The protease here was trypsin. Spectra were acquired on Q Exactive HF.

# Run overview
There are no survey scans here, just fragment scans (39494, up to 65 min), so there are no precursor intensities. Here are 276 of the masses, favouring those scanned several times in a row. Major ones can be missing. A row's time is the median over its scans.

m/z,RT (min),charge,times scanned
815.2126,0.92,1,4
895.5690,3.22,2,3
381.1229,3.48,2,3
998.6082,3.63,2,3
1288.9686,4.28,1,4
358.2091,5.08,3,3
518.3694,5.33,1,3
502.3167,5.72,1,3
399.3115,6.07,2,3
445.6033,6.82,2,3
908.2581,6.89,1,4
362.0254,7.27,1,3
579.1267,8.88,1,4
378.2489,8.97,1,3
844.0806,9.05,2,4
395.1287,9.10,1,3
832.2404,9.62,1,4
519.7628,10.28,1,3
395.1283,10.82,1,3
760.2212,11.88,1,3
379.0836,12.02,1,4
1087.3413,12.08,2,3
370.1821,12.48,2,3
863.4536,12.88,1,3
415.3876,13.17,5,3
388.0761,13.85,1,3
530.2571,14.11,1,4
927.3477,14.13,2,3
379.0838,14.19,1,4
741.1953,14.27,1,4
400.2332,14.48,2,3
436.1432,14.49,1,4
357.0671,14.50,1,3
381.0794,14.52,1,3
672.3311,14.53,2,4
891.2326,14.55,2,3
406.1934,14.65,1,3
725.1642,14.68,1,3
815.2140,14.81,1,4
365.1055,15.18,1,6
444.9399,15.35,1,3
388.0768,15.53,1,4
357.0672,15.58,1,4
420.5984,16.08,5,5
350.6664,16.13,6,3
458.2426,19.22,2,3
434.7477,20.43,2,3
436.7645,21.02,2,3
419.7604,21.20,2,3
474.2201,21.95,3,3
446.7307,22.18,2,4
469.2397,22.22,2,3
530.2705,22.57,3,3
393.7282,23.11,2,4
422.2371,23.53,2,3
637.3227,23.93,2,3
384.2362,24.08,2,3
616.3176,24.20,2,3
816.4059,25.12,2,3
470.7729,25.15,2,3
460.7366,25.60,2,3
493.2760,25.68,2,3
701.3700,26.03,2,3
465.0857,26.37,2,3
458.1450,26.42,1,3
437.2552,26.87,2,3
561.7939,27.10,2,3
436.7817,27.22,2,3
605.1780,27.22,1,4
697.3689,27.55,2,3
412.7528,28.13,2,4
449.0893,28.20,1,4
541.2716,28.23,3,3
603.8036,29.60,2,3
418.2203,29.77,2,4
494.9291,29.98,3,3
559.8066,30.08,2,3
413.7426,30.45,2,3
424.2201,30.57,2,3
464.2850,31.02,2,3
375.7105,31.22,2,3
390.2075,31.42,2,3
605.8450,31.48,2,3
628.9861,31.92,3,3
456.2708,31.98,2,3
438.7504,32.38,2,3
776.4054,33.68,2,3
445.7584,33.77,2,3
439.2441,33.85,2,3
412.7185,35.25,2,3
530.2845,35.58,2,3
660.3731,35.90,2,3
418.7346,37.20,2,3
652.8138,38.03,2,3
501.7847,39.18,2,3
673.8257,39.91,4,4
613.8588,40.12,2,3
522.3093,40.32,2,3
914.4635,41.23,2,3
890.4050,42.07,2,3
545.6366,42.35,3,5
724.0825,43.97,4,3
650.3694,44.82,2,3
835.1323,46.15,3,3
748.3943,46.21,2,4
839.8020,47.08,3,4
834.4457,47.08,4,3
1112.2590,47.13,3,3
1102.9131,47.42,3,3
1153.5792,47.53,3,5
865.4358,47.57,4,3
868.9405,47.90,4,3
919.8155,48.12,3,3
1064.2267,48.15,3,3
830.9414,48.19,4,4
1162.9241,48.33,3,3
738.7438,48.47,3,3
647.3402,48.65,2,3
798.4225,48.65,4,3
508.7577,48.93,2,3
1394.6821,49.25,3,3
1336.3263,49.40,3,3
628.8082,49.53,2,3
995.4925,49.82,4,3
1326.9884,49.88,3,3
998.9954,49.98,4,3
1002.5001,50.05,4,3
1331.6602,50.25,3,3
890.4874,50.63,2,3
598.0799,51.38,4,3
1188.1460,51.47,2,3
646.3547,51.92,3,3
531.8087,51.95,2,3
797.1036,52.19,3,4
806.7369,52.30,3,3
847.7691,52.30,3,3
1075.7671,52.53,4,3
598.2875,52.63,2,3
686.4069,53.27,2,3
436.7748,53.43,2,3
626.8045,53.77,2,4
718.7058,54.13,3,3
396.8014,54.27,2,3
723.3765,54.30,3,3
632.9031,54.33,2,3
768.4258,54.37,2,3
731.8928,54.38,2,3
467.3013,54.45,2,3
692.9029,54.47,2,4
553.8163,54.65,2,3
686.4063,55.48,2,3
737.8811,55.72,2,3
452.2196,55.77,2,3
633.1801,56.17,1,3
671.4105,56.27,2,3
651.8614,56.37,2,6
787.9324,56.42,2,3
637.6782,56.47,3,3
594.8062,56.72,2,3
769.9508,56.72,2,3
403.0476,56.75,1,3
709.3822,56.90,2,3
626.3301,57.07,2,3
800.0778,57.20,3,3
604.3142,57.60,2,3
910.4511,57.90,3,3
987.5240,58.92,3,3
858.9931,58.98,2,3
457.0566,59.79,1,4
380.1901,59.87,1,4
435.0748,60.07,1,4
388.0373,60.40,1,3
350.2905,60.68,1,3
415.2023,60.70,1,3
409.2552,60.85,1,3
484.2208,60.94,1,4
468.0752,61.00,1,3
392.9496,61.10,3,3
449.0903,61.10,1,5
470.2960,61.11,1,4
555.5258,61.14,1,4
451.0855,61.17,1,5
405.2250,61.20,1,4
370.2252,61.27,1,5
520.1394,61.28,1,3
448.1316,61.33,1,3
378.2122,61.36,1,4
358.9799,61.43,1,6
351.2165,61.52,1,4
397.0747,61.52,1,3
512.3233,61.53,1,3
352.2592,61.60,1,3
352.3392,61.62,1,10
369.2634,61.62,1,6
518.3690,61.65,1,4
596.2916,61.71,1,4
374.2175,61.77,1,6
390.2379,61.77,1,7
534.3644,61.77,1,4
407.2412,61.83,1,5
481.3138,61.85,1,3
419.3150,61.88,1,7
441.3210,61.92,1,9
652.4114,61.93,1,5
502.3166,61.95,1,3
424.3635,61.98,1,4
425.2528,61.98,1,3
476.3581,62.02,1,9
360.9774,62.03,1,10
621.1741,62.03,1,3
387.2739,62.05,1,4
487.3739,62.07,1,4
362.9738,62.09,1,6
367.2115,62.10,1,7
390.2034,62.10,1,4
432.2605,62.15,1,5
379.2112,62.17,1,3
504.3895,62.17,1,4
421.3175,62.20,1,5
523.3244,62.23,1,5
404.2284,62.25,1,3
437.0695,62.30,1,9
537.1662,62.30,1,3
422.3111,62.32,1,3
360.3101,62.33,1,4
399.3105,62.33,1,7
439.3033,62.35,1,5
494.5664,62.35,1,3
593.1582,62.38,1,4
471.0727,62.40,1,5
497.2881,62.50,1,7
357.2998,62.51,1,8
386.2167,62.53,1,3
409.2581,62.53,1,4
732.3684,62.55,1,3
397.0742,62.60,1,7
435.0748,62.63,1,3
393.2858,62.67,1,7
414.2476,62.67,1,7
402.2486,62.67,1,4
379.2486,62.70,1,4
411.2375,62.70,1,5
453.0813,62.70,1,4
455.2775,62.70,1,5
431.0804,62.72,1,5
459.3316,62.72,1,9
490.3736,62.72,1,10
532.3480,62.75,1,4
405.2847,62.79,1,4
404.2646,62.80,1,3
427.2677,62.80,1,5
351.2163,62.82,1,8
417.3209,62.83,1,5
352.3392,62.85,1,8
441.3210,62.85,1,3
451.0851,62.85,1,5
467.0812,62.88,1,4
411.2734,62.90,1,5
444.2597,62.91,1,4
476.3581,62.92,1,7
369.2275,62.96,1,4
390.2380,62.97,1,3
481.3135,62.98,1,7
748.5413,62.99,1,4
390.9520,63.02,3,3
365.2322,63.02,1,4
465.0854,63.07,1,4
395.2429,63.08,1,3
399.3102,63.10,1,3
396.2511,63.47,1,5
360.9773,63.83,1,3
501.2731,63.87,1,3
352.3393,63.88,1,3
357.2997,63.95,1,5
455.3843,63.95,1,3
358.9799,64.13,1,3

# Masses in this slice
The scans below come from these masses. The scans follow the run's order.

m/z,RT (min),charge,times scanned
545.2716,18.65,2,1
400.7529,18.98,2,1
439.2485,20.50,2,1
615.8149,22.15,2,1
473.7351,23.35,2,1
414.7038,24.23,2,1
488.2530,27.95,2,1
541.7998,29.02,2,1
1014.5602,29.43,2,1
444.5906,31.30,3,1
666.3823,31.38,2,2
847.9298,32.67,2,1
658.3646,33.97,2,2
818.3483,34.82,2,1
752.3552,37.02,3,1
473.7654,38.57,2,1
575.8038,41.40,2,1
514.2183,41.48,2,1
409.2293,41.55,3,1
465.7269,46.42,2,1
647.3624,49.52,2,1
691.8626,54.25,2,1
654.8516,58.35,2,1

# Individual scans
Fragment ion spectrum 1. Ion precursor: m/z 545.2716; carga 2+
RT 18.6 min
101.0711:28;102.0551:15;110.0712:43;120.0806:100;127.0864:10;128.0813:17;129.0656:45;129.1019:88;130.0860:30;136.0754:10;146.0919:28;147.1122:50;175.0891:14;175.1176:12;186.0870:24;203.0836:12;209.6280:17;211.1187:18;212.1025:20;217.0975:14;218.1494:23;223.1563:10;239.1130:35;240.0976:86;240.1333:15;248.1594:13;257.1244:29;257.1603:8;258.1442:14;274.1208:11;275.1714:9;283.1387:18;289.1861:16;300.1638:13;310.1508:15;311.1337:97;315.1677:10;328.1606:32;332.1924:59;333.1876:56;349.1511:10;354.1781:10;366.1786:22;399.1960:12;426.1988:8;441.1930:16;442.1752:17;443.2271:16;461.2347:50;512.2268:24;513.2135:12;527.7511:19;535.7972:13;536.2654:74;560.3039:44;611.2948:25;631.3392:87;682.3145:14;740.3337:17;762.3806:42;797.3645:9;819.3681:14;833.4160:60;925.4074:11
Putative peptide: QQAMAVEGQK (99%)
Fragment ions:
101.07	a1
102.06	Imm-E
129.10	y1-18
130.09	y1-17
147.11	y1
175.09	internal AM-28
186.09	internal GQ
203.08	internal AM
239.11	b2-18
240.10	b2-17
257.12	b2
257.16	y2-18
258.14	y2-17
274.12	internal AMA
275.17	y2
300.16	a3
310.15	b3-18
311.13	b3-17
315.17	y3-17
328.16	b3
332.19	y3
441.19	b4-18
442.18	b4-17
443.23	y4-18
461.23	y4
512.23	b5-18
513.21	b5-17
536.27	parent-18^2+
560.30	y5
611.29	b6-18
631.34	y6
740.33	b7-18
762.38	y7
797.36	b8-18
833.42	y8

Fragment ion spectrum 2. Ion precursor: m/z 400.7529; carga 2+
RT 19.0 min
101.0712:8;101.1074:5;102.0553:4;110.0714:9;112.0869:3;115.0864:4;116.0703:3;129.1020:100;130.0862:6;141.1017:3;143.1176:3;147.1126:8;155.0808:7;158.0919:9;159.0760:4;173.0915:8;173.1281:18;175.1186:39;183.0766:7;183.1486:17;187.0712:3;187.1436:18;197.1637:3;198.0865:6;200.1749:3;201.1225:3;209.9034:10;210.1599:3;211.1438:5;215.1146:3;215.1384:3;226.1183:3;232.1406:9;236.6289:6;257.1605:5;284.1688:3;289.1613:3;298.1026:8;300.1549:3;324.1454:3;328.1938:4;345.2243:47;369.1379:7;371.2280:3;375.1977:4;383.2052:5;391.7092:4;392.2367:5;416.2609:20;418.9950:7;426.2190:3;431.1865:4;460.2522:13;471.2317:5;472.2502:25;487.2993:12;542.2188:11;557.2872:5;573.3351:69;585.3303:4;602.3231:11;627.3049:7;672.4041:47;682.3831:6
Putative peptide: KVLDAVR (85%)
Fragment ions:
101.11	a1
112.09	Imm-R-17
158.09	y1-17
175.12	y1
200.17	a2
210.16	b2-18
211.14	b2-17
257.16	y2-17
300.15	internal LDA
328.19	y3-17
345.22	y3
392.24	parent-17^2+
460.25	y4
573.34	y5
672.40	y6

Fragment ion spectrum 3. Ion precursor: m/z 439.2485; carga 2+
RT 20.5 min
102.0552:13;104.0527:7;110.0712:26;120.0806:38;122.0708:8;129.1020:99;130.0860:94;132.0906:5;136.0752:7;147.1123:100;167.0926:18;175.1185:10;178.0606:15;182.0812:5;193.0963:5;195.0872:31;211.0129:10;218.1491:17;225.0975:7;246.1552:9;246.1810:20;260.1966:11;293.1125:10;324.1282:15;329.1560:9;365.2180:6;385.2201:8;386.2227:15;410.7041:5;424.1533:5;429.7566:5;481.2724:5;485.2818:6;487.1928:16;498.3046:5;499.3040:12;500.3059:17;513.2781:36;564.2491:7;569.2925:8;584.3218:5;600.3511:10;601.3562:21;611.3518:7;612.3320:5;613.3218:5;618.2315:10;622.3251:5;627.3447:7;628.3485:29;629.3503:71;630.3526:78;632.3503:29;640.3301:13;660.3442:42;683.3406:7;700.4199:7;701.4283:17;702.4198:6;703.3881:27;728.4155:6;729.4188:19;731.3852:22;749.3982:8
Putative peptide: GRDIAFAK (35%); or GRDLAFAK (20%)
Fragment ions, taking the likeliest candidate:
120.08	Imm-F
129.10	y1-18
130.09	y1-17
147.11	y1
218.15	y2
329.16	b3
365.22	y3
385.22	internal RDI
485.28	a5
513.28	b5
632.35	a6
660.34	b6
703.39	a7
731.39	b7
Probable second peptide in the scan: GHEYMLK, 2+, precursor 439.22. Ions: b2 195.09, y2 260.20, b3 324.13, b4 487.19, b5 618.23, y5 683.34

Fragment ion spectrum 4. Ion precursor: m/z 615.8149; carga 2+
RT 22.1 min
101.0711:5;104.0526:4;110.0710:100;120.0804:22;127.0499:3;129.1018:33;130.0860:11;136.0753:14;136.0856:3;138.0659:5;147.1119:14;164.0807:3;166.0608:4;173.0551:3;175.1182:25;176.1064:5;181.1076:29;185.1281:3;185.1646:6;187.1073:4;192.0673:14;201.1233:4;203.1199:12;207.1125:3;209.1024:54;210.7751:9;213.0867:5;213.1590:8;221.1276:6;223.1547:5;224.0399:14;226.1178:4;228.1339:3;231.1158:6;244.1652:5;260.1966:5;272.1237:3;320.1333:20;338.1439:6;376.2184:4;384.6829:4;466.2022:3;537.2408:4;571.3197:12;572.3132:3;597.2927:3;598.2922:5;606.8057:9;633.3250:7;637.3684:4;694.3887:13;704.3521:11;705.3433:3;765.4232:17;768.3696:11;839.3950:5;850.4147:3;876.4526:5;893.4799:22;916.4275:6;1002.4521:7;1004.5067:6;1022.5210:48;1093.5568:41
Putative peptide: HAEQAGYSIVR (99%)
Fragment ions:
101.07	Imm-Q
110.07	Imm-H
136.08	Imm-Y
175.12	y1
181.11	a2
185.16	internal IV-28
201.12	internal SI
209.10	b2
213.16	internal IV
320.13	b3-18
338.14	b3
466.20	b4
537.24	b5
606.81	parent-18^2+
637.37	y5
694.39	y6
765.42	y7
876.45	y8-17
893.48	y8
1004.51	y9-18
1022.52	y9
1093.56	y10

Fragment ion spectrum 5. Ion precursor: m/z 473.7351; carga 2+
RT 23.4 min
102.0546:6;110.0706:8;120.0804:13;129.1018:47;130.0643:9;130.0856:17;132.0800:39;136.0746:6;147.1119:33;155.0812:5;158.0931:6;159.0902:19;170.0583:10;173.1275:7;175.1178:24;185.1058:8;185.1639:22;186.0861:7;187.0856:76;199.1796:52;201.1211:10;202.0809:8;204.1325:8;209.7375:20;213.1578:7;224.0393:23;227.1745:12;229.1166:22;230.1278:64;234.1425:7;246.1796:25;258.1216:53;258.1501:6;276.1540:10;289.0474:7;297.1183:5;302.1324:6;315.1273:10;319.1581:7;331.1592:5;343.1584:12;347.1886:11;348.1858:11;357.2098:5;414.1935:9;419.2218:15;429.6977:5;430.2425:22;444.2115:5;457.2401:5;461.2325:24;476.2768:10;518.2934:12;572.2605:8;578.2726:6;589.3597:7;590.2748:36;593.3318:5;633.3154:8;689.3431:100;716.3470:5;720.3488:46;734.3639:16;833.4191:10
Putative peptide: AWVENAEK (98%)
Fragment ions:
102.05	Imm-E
129.10	y1-18
130.09	y1-17
147.11	y1
159.09	Imm-W
230.13	a2
258.12	b2
276.15	y2
297.12	internal ENA-18
315.13	internal ENA
343.16	internal VEN
347.19	y3
414.19	internal VENA
429.70	y7-17^2+
461.23	y4
572.26	y5-18
590.27	y5
689.34	y6
Probable second peptide in the scan: LLSDVANSK, 2+, precursor 473.76. Ions: b2 227.17, y2 234.14, y3 348.19, y4 419.22, y5 518.29, y6 633.32, y7 720.35

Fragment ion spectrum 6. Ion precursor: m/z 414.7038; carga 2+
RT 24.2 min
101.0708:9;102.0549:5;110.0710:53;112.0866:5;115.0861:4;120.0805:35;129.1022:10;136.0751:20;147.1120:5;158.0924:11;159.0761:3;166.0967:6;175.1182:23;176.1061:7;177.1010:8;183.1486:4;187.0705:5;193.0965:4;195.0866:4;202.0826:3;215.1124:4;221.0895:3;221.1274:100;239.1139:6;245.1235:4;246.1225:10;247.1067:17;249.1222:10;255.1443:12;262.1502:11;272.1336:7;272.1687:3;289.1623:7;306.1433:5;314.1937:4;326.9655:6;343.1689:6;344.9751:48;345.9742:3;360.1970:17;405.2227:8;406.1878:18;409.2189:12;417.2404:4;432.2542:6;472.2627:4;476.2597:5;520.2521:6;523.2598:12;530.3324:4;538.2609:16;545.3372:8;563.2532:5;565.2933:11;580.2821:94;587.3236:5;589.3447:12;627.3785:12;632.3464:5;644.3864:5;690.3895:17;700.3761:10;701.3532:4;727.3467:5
Putative peptide: TFGYAGGR (99%)
Fragment ions:
112.09	Imm-R-17
120.08	Imm-F
136.08	Imm-Y
158.09	y1-17
175.12	y1
193.10	internal GY-28
215.11	y2-17
221.09	internal GY
221.13	a2
249.12	b2
272.13	y3-17
289.16	y3
306.14	b3
343.17	y4-17
360.20	y4
406.19	parent-17^2+
523.26	y5
563.25	y6-17
580.28	y6
727.35	y7

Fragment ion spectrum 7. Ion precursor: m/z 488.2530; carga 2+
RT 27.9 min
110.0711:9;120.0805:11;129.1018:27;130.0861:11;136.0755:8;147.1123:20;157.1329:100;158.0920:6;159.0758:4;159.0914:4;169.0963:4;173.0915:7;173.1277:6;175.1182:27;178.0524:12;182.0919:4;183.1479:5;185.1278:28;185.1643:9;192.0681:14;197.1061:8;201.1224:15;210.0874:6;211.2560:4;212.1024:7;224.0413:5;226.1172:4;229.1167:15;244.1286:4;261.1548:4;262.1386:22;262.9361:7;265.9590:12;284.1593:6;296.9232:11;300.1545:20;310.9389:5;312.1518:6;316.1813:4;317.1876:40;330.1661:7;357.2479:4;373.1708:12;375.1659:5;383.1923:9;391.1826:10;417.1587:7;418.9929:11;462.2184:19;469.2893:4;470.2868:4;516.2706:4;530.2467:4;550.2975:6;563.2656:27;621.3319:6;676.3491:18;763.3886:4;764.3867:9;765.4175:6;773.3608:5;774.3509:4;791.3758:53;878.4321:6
Putative peptide: ALDLTAEDK (99%)
Fragment ions:
129.10	y1-18
130.09	y1-17
147.11	y1
157.13	a2
173.09	internal TA
185.13	b2
201.12	internal LD-28
229.12	internal LD
244.13	y2-18
262.14	y2
300.15	b3
330.17	y6-17^2+
373.17	y3-18
391.18	y3
417.16	internal TAED
462.22	y4
563.27	y5
676.35	y6
773.36	y7-18
774.35	y7-17
791.38	y7

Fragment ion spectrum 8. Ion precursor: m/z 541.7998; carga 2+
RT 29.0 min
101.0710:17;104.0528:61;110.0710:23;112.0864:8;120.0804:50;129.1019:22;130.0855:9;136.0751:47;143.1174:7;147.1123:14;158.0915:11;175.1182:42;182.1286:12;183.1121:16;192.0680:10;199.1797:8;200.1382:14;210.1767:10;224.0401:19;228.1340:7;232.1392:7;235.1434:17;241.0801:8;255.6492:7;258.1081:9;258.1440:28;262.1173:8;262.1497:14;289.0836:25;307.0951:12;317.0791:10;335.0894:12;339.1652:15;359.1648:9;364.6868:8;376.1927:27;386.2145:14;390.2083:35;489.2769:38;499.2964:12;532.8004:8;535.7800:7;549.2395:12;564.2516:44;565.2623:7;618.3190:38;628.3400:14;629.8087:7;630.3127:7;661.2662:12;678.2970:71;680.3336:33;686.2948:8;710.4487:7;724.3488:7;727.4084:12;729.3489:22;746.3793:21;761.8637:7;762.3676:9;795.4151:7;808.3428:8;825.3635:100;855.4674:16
Putative peptide: QVQVELPNR (99%)
Fragment ions:
101.07	a1
112.09	Imm-R-17
158.09	y1-17
175.12	y1
200.14	a2
228.13	b2
339.17	b3-17
386.21	y3
499.30	y4
532.80	parent-18^2+
628.34	y5
727.41	y6
855.47	y7

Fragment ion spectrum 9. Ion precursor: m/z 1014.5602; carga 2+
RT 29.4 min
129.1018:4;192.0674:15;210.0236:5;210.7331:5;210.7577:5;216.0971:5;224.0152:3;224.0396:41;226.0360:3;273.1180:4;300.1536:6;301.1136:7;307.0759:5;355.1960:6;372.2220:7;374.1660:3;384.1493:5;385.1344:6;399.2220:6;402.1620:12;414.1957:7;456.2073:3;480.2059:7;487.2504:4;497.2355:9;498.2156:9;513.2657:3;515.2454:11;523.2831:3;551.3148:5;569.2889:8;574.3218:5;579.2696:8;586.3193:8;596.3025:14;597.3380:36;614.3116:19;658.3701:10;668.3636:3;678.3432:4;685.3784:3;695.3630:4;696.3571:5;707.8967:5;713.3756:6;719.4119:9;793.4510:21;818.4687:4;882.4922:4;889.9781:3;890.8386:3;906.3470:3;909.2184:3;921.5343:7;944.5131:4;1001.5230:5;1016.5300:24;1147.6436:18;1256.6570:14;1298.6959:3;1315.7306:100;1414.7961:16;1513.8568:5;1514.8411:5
Putative peptide: TNGELVVPAPEKPVPQGPAK (99%)
Fragment ions:
129.10	y1-18
216.10	b2
273.12	b3
300.15	internal GEL
301.11	internal NGE
355.20	y4-17
372.22	y4
374.17	a4
384.15	b4-18
385.13	b4-17
399.22	internal GELV
402.16	b4
414.20	internal NGEL
487.25	a5
497.24	b5-18
498.22	b5-17
515.25	b5
523.28	internal PAPEK
551.31	internal PEKPV
574.32	y11^2+
586.32	a6
596.30	b6-18
597.34	y6
614.31	b6
658.37	y13^2+
695.36	b7-18
696.36	b7-17
707.90	y14^2+
713.38	b7
793.45	y8
921.53	y9
1147.64	y11
1298.70	y13-17
1315.73	y13
1414.80	y14
1513.86	y15

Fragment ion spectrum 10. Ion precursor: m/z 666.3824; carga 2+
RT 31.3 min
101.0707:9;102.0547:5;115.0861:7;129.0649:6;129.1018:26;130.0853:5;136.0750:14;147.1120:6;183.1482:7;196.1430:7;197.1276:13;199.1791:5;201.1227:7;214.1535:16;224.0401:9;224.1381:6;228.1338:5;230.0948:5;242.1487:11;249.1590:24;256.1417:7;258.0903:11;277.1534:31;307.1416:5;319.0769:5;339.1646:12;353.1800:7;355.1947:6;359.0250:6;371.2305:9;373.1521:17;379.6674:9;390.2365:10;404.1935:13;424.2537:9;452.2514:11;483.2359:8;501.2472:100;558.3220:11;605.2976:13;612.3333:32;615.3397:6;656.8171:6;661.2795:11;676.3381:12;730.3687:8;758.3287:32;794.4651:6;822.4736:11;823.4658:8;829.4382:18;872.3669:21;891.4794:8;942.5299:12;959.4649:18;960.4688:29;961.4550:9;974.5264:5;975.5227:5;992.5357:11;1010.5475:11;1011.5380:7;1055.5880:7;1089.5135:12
Putative peptide: LYLIVDKENPK (99%)
Fragment ions:
102.05	Imm-E
129.10	y1-18
130.09	y1-17
136.08	Imm-Y
147.11	y1
249.16	a2
277.15	b2
390.24	b3
615.34	y5
730.37	y6
829.44	y7

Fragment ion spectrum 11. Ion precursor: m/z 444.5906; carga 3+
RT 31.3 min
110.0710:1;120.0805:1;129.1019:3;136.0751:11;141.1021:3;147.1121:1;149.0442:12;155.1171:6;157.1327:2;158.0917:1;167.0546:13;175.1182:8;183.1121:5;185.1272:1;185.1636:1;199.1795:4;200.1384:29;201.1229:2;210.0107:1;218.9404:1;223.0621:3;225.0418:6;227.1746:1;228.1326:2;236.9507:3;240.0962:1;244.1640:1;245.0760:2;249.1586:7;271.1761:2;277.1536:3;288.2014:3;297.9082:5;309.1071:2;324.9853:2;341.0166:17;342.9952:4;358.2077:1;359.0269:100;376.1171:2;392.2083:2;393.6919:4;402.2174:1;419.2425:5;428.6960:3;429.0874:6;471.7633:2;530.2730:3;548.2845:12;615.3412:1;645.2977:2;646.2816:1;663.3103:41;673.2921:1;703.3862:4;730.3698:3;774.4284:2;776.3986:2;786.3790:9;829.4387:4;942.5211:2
Same neutral mass as scan 10, in a different charge state and at about the same time. Recurring here: that scan's b2, y1, y5, y6 and y7.
Putative peptide: LYLIVDKENPK (90%)
Fragment ions:
129.10	y1-18
136.08	Imm-Y
147.11	y1
244.16	y2
249.16	a2
277.15	b2
358.21	y3
471.76	y8^2+
615.34	y5
730.37	y6
829.44	y7
942.52	y8

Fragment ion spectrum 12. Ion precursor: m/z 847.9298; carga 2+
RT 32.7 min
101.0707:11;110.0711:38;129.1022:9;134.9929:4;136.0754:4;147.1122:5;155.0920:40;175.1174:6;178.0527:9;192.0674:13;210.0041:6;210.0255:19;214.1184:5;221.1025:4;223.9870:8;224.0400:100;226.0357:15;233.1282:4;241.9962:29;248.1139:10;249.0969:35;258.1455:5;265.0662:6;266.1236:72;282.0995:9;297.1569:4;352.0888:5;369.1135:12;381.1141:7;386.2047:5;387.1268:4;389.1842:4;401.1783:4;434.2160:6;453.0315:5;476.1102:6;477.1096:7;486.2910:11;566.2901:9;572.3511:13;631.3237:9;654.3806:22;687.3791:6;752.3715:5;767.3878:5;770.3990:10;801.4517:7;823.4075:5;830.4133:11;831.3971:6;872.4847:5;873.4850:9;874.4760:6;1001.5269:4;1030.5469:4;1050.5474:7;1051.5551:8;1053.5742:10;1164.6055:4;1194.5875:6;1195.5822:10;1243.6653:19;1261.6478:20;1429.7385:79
Putative peptide: HQPAPYQSVDVLGAGR (99%)
Fragment ions:
101.07	Imm-Q
110.07	Imm-H
136.08	Imm-Y
175.12	y1
248.11	b2-18
249.10	b2-17
266.12	b2
297.16	internal QPA
434.22	b4
572.35	y6
631.32	y12^2+
687.38	y7
752.37	b15-17^2+
770.40	y15-18^2+
873.49	y9
1001.53	y10
1164.61	y11
1243.67	y12-18
1261.65	y12
1429.74	y14

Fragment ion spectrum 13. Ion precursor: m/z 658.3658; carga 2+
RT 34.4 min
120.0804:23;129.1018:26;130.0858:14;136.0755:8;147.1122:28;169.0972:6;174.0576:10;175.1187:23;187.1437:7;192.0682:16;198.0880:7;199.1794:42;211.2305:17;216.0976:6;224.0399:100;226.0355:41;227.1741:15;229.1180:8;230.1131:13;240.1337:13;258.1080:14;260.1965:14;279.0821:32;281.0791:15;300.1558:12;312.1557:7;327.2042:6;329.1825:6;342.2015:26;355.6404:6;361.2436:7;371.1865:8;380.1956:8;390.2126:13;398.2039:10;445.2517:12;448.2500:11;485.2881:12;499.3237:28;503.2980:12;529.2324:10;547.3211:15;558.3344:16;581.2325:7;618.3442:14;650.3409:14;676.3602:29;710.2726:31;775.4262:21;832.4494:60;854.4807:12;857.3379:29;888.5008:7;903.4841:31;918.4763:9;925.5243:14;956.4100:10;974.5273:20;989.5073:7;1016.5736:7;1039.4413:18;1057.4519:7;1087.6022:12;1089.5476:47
Putative peptide: LLDAAGVEVTATR (99%)
Fragment ions:
175.12	y1
199.18	a2
227.17	b2
258.11	internal DAA
300.16	internal LDA
342.20	b3
448.25	y4
547.32	y5
676.36	y6
775.43	y7
832.45	y8
903.48	y9
974.53	y10
1089.55	y11
Probable second peptide in the scan: QSLANM[Oxidation]VLAAQR, 2+, precursor 659.35. Ions: b2 216.10, b3 329.18, y4 445.25, y5 558.33, y8 918.48

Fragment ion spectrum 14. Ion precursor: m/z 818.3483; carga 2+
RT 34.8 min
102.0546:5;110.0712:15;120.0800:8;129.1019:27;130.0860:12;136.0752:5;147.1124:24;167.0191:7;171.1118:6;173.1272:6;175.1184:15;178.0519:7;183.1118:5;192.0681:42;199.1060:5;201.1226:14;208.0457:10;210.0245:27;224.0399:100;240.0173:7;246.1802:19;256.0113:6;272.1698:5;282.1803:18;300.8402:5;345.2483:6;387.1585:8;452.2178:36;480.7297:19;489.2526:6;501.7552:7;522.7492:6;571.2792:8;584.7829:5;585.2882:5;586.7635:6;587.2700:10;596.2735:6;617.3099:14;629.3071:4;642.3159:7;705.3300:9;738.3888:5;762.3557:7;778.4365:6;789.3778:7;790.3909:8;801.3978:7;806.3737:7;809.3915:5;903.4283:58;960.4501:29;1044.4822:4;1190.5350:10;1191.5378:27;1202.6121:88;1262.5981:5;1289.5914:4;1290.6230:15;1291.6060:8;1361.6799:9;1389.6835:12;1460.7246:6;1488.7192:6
Putative peptide: none found

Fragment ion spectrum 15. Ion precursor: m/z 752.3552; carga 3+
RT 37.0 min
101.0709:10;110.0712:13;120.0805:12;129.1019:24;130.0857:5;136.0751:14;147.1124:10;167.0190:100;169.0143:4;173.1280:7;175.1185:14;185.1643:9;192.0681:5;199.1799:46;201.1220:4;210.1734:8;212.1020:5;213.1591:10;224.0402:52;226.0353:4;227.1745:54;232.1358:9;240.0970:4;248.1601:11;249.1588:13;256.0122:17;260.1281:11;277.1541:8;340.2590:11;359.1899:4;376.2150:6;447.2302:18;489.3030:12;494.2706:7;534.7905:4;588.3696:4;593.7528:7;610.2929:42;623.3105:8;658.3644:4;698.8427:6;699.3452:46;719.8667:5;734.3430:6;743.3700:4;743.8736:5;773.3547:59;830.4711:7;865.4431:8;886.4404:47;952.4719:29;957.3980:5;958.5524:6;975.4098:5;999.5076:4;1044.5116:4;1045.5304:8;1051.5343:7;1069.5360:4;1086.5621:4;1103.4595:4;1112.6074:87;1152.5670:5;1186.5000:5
Putative peptide: FATTHGDSSAQTVSLEEYVGR (99%)
Fragment ions:
101.07	Imm-Q
110.07	Imm-H
120.08	Imm-F
136.08	Imm-Y
175.12	y1
232.14	y2
494.27	y4
593.75	b12-18^2+
623.31	y5
719.87	y13^2+
734.34	y6-18
865.44	y7
952.47	y8
957.40	b10-18
975.41	b10
1051.53	y9
1103.46	b11
1152.57	y10
1186.50	b12-18

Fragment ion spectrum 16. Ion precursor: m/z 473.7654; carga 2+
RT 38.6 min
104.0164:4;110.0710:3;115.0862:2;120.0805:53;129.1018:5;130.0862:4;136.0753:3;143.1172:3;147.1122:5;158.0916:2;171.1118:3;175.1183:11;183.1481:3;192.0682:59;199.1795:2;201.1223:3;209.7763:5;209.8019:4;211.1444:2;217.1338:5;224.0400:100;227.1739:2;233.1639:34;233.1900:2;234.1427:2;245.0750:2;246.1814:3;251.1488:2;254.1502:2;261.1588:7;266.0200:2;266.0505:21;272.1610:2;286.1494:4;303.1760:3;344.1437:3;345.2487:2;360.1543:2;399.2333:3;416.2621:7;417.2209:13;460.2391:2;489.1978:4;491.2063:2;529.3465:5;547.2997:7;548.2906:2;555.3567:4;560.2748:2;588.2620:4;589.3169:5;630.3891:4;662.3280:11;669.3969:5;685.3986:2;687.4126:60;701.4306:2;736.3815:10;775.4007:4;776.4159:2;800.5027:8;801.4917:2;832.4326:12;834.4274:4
Putative peptide: LGIDMQIR at M+1 (85%)
Fragment ions:
143.12	a2
158.09	y1-17
171.11	b2
175.12	y1
399.23	y3-17
416.26	y3
547.30	y4
662.33	y5
775.40	y6
832.43	y7

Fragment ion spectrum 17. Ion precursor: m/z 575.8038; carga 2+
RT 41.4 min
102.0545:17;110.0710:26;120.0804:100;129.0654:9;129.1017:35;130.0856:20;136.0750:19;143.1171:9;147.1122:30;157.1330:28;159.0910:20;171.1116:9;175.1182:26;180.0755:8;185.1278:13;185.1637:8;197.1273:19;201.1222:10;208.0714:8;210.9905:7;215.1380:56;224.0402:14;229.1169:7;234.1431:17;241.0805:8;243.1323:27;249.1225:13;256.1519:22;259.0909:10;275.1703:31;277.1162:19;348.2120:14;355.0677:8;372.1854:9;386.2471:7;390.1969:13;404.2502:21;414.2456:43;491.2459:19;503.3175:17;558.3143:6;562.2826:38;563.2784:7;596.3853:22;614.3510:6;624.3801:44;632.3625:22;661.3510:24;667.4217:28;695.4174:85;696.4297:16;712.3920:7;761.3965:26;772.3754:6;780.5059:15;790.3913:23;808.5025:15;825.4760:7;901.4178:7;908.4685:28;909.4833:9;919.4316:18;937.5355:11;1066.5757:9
Putative peptide: ELFEEVGLSK (99%)
Fragment ions:
102.05	a1
120.08	Imm-F
129.10	y1-18
130.09	y1-17
147.11	y1
215.14	a2
234.14	y2
243.13	b2
372.19	b3-18
390.20	b3
404.25	y4
503.32	y5
614.35	y6-18
632.36	y6
761.40	y7
908.47	y8
Probable second peptide in the scan: RGSLPIALEEVATDGAK, 3+, precursor 576.32. Ions: y3 275.17, b4 414.25, y5 491.25, y6 562.28, b6 624.38, y7 661.35, b7 695.42, y8 790.39, b8 808.50, y9 919.43

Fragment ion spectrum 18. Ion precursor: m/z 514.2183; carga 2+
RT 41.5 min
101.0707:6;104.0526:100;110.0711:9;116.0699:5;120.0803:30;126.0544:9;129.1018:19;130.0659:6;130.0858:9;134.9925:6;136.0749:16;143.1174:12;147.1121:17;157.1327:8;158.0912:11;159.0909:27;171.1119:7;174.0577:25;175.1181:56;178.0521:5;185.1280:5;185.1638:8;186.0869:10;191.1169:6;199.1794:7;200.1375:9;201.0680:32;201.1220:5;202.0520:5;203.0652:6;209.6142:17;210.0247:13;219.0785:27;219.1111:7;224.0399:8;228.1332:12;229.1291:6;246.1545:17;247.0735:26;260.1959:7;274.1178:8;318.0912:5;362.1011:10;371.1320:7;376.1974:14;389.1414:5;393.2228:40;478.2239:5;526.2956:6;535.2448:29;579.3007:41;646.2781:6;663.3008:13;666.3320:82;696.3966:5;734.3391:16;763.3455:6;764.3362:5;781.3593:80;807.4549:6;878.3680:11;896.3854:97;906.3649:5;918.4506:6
Putative peptide: MDDSWFAR (99%)
Fragment ions:
104.05	Imm-M
120.08	Imm-F
158.09	y1-17
159.09	Imm-W
175.12	y1
191.12	internal FA-28
203.07	internal DS
219.08	a2
219.11	internal FA
229.13	y2-17
246.15	y2
247.07	b2
274.12	internal SW
318.09	internal DDS
362.10	b3
371.13	internal DSW-18
376.20	y3-17
389.14	internal DSW
393.22	y3
579.30	y4
666.33	y5
763.35	y6-18
764.34	y6-17
781.36	y6
878.37	y7-18
896.39	y7
Probable second peptide in the scan: ANINIVAIAQGSSER, 3+, precursor 514.95. Ions: b2 186.09, y4 478.22, b5 526.30, y5 535.24, y6 663.30, b7 696.40, y7 734.34

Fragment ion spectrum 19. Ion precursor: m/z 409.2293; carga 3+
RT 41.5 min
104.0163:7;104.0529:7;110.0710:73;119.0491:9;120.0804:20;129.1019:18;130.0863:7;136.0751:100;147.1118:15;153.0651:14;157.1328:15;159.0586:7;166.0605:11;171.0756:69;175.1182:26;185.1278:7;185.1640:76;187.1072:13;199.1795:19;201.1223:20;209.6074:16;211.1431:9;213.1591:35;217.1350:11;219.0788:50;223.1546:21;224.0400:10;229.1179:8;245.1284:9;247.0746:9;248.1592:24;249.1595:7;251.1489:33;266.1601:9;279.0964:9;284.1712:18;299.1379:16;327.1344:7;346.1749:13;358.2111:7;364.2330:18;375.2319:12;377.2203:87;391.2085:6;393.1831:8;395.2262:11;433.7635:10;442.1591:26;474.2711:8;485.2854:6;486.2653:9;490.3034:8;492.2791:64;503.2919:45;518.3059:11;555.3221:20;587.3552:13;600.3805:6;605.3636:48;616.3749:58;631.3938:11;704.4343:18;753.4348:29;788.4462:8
Putative peptide: DMLIHIQSLR (99%)
Fragment ions:
104.05	Imm-M
110.07	Imm-H
175.12	y1
219.08	a2
247.07	b2
358.21	y3-17
364.23	internal LIH
375.23	y3
377.22	y6^2+
433.76	y7^2+
485.29	y4-18
486.27	y4-17
490.30	y8^2+
503.29	y4
616.37	y5
753.43	y6

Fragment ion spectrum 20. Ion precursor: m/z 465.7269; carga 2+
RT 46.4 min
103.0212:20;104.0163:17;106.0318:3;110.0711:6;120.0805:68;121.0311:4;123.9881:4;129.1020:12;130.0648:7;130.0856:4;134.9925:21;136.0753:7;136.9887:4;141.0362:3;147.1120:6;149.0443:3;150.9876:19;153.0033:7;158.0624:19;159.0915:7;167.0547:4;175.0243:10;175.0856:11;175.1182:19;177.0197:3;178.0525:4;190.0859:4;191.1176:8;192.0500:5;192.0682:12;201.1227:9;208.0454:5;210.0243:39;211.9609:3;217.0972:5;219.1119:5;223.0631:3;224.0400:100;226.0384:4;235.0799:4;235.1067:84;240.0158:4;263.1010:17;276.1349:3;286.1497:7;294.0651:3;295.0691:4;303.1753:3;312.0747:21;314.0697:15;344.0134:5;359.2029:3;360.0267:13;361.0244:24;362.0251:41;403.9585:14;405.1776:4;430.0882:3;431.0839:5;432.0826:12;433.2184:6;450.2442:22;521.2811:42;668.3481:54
Putative peptide: DFFAFQR (85%)
Fragment ions:
120.08	Imm-F
175.12	y1
235.11	a2
263.10	b2
286.15	y2-17
303.18	y2
433.22	y3-17
450.24	y3
521.28	y4
668.35	y5

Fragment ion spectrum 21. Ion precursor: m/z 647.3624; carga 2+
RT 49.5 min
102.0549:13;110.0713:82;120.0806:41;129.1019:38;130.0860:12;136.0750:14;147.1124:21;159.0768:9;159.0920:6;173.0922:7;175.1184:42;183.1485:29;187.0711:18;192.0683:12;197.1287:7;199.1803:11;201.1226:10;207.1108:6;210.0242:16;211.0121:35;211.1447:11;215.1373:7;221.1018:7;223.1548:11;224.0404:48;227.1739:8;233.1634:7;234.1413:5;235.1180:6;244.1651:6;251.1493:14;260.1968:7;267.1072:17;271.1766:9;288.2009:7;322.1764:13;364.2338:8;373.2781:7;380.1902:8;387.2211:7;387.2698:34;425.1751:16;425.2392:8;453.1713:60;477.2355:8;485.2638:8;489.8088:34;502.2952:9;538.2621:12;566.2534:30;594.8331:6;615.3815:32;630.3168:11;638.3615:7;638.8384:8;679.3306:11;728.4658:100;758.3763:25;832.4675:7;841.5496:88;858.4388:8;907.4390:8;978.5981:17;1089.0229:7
Putative peptide: DAEHLIIDVIR (99%)
Fragment ions:
102.05	Imm-E
110.07	Imm-H
159.08	a2
175.12	y1
187.07	b2
199.18	internal LI-28
223.15	internal HL-28
227.17	internal LI
251.15	internal HL
267.11	internal EH
271.18	y2-17
288.20	y2
364.23	internal HLI
380.19	internal EHL
387.27	y3
425.18	a4
453.17	b4
485.26	y4-17
489.81	y8^2+
502.30	y4
538.26	a5
566.25	b5
615.38	y5
638.36	parent-18^2+
638.84	parent-17^2+
679.33	b6
728.47	y6
841.55	y7
907.44	b8
978.60	y8

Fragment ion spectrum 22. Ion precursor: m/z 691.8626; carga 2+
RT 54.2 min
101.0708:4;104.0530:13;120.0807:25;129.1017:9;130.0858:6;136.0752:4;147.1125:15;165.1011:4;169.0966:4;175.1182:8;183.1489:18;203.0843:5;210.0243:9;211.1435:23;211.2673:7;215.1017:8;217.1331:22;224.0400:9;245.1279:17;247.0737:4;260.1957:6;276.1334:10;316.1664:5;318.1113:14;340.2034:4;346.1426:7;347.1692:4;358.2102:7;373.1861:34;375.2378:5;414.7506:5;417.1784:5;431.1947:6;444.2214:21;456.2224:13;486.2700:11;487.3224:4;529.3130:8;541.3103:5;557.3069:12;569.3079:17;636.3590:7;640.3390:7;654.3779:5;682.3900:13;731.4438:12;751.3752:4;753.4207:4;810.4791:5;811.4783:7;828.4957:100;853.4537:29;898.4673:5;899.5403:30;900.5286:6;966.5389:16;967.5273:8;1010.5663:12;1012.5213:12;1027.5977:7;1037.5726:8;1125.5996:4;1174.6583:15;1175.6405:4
Putative peptide: VDMALYPLSAFR (90%)
Fragment ions:
104.05	Imm-M
120.08	Imm-F
136.08	Imm-Y
175.12	y1
215.10	b2
346.14	b3
417.18	b4
853.45	y7
966.54	y8
1037.57	y9

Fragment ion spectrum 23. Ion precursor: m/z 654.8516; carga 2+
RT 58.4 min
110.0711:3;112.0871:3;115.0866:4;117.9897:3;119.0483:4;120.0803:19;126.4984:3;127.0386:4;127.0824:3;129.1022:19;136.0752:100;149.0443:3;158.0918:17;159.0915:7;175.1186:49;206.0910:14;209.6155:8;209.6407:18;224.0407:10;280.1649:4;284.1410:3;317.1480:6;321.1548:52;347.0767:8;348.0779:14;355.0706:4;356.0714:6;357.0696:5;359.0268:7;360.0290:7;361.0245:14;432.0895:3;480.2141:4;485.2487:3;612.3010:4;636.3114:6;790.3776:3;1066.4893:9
Putative peptide: none found

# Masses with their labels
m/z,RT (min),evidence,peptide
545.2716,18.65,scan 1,QQAMAVEGQK
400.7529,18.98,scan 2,KVLDAVR
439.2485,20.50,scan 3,GRDIAFAK (only a guess)
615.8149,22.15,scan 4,HAEQAGYSIVR
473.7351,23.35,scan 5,AWVENAEK
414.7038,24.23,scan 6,TFGYAGGR
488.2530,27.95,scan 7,ALDLTAEDK
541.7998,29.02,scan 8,QVQVELPNR
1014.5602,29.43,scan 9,TNGELVVPAPEKPVPQGPAK
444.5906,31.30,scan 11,LYLIVDKENPK
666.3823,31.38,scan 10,LYLIVDKENPK
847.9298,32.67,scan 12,HQPAPYQSVDVLGAGR
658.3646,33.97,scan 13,LLDAAGVEVTATR
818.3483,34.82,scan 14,unknown
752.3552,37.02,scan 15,FATTHGDSSAQTVSLEEYVGR
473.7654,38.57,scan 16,LGIDMQIR at M+1
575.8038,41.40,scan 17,ELFEEVGLSK
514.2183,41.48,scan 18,MDDSWFAR
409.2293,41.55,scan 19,DMLIHIQSLR
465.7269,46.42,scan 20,DFFAFQR
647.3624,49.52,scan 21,DAEHLIIDVIR
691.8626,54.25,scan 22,VDMALYPLSAFR
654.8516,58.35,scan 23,unknown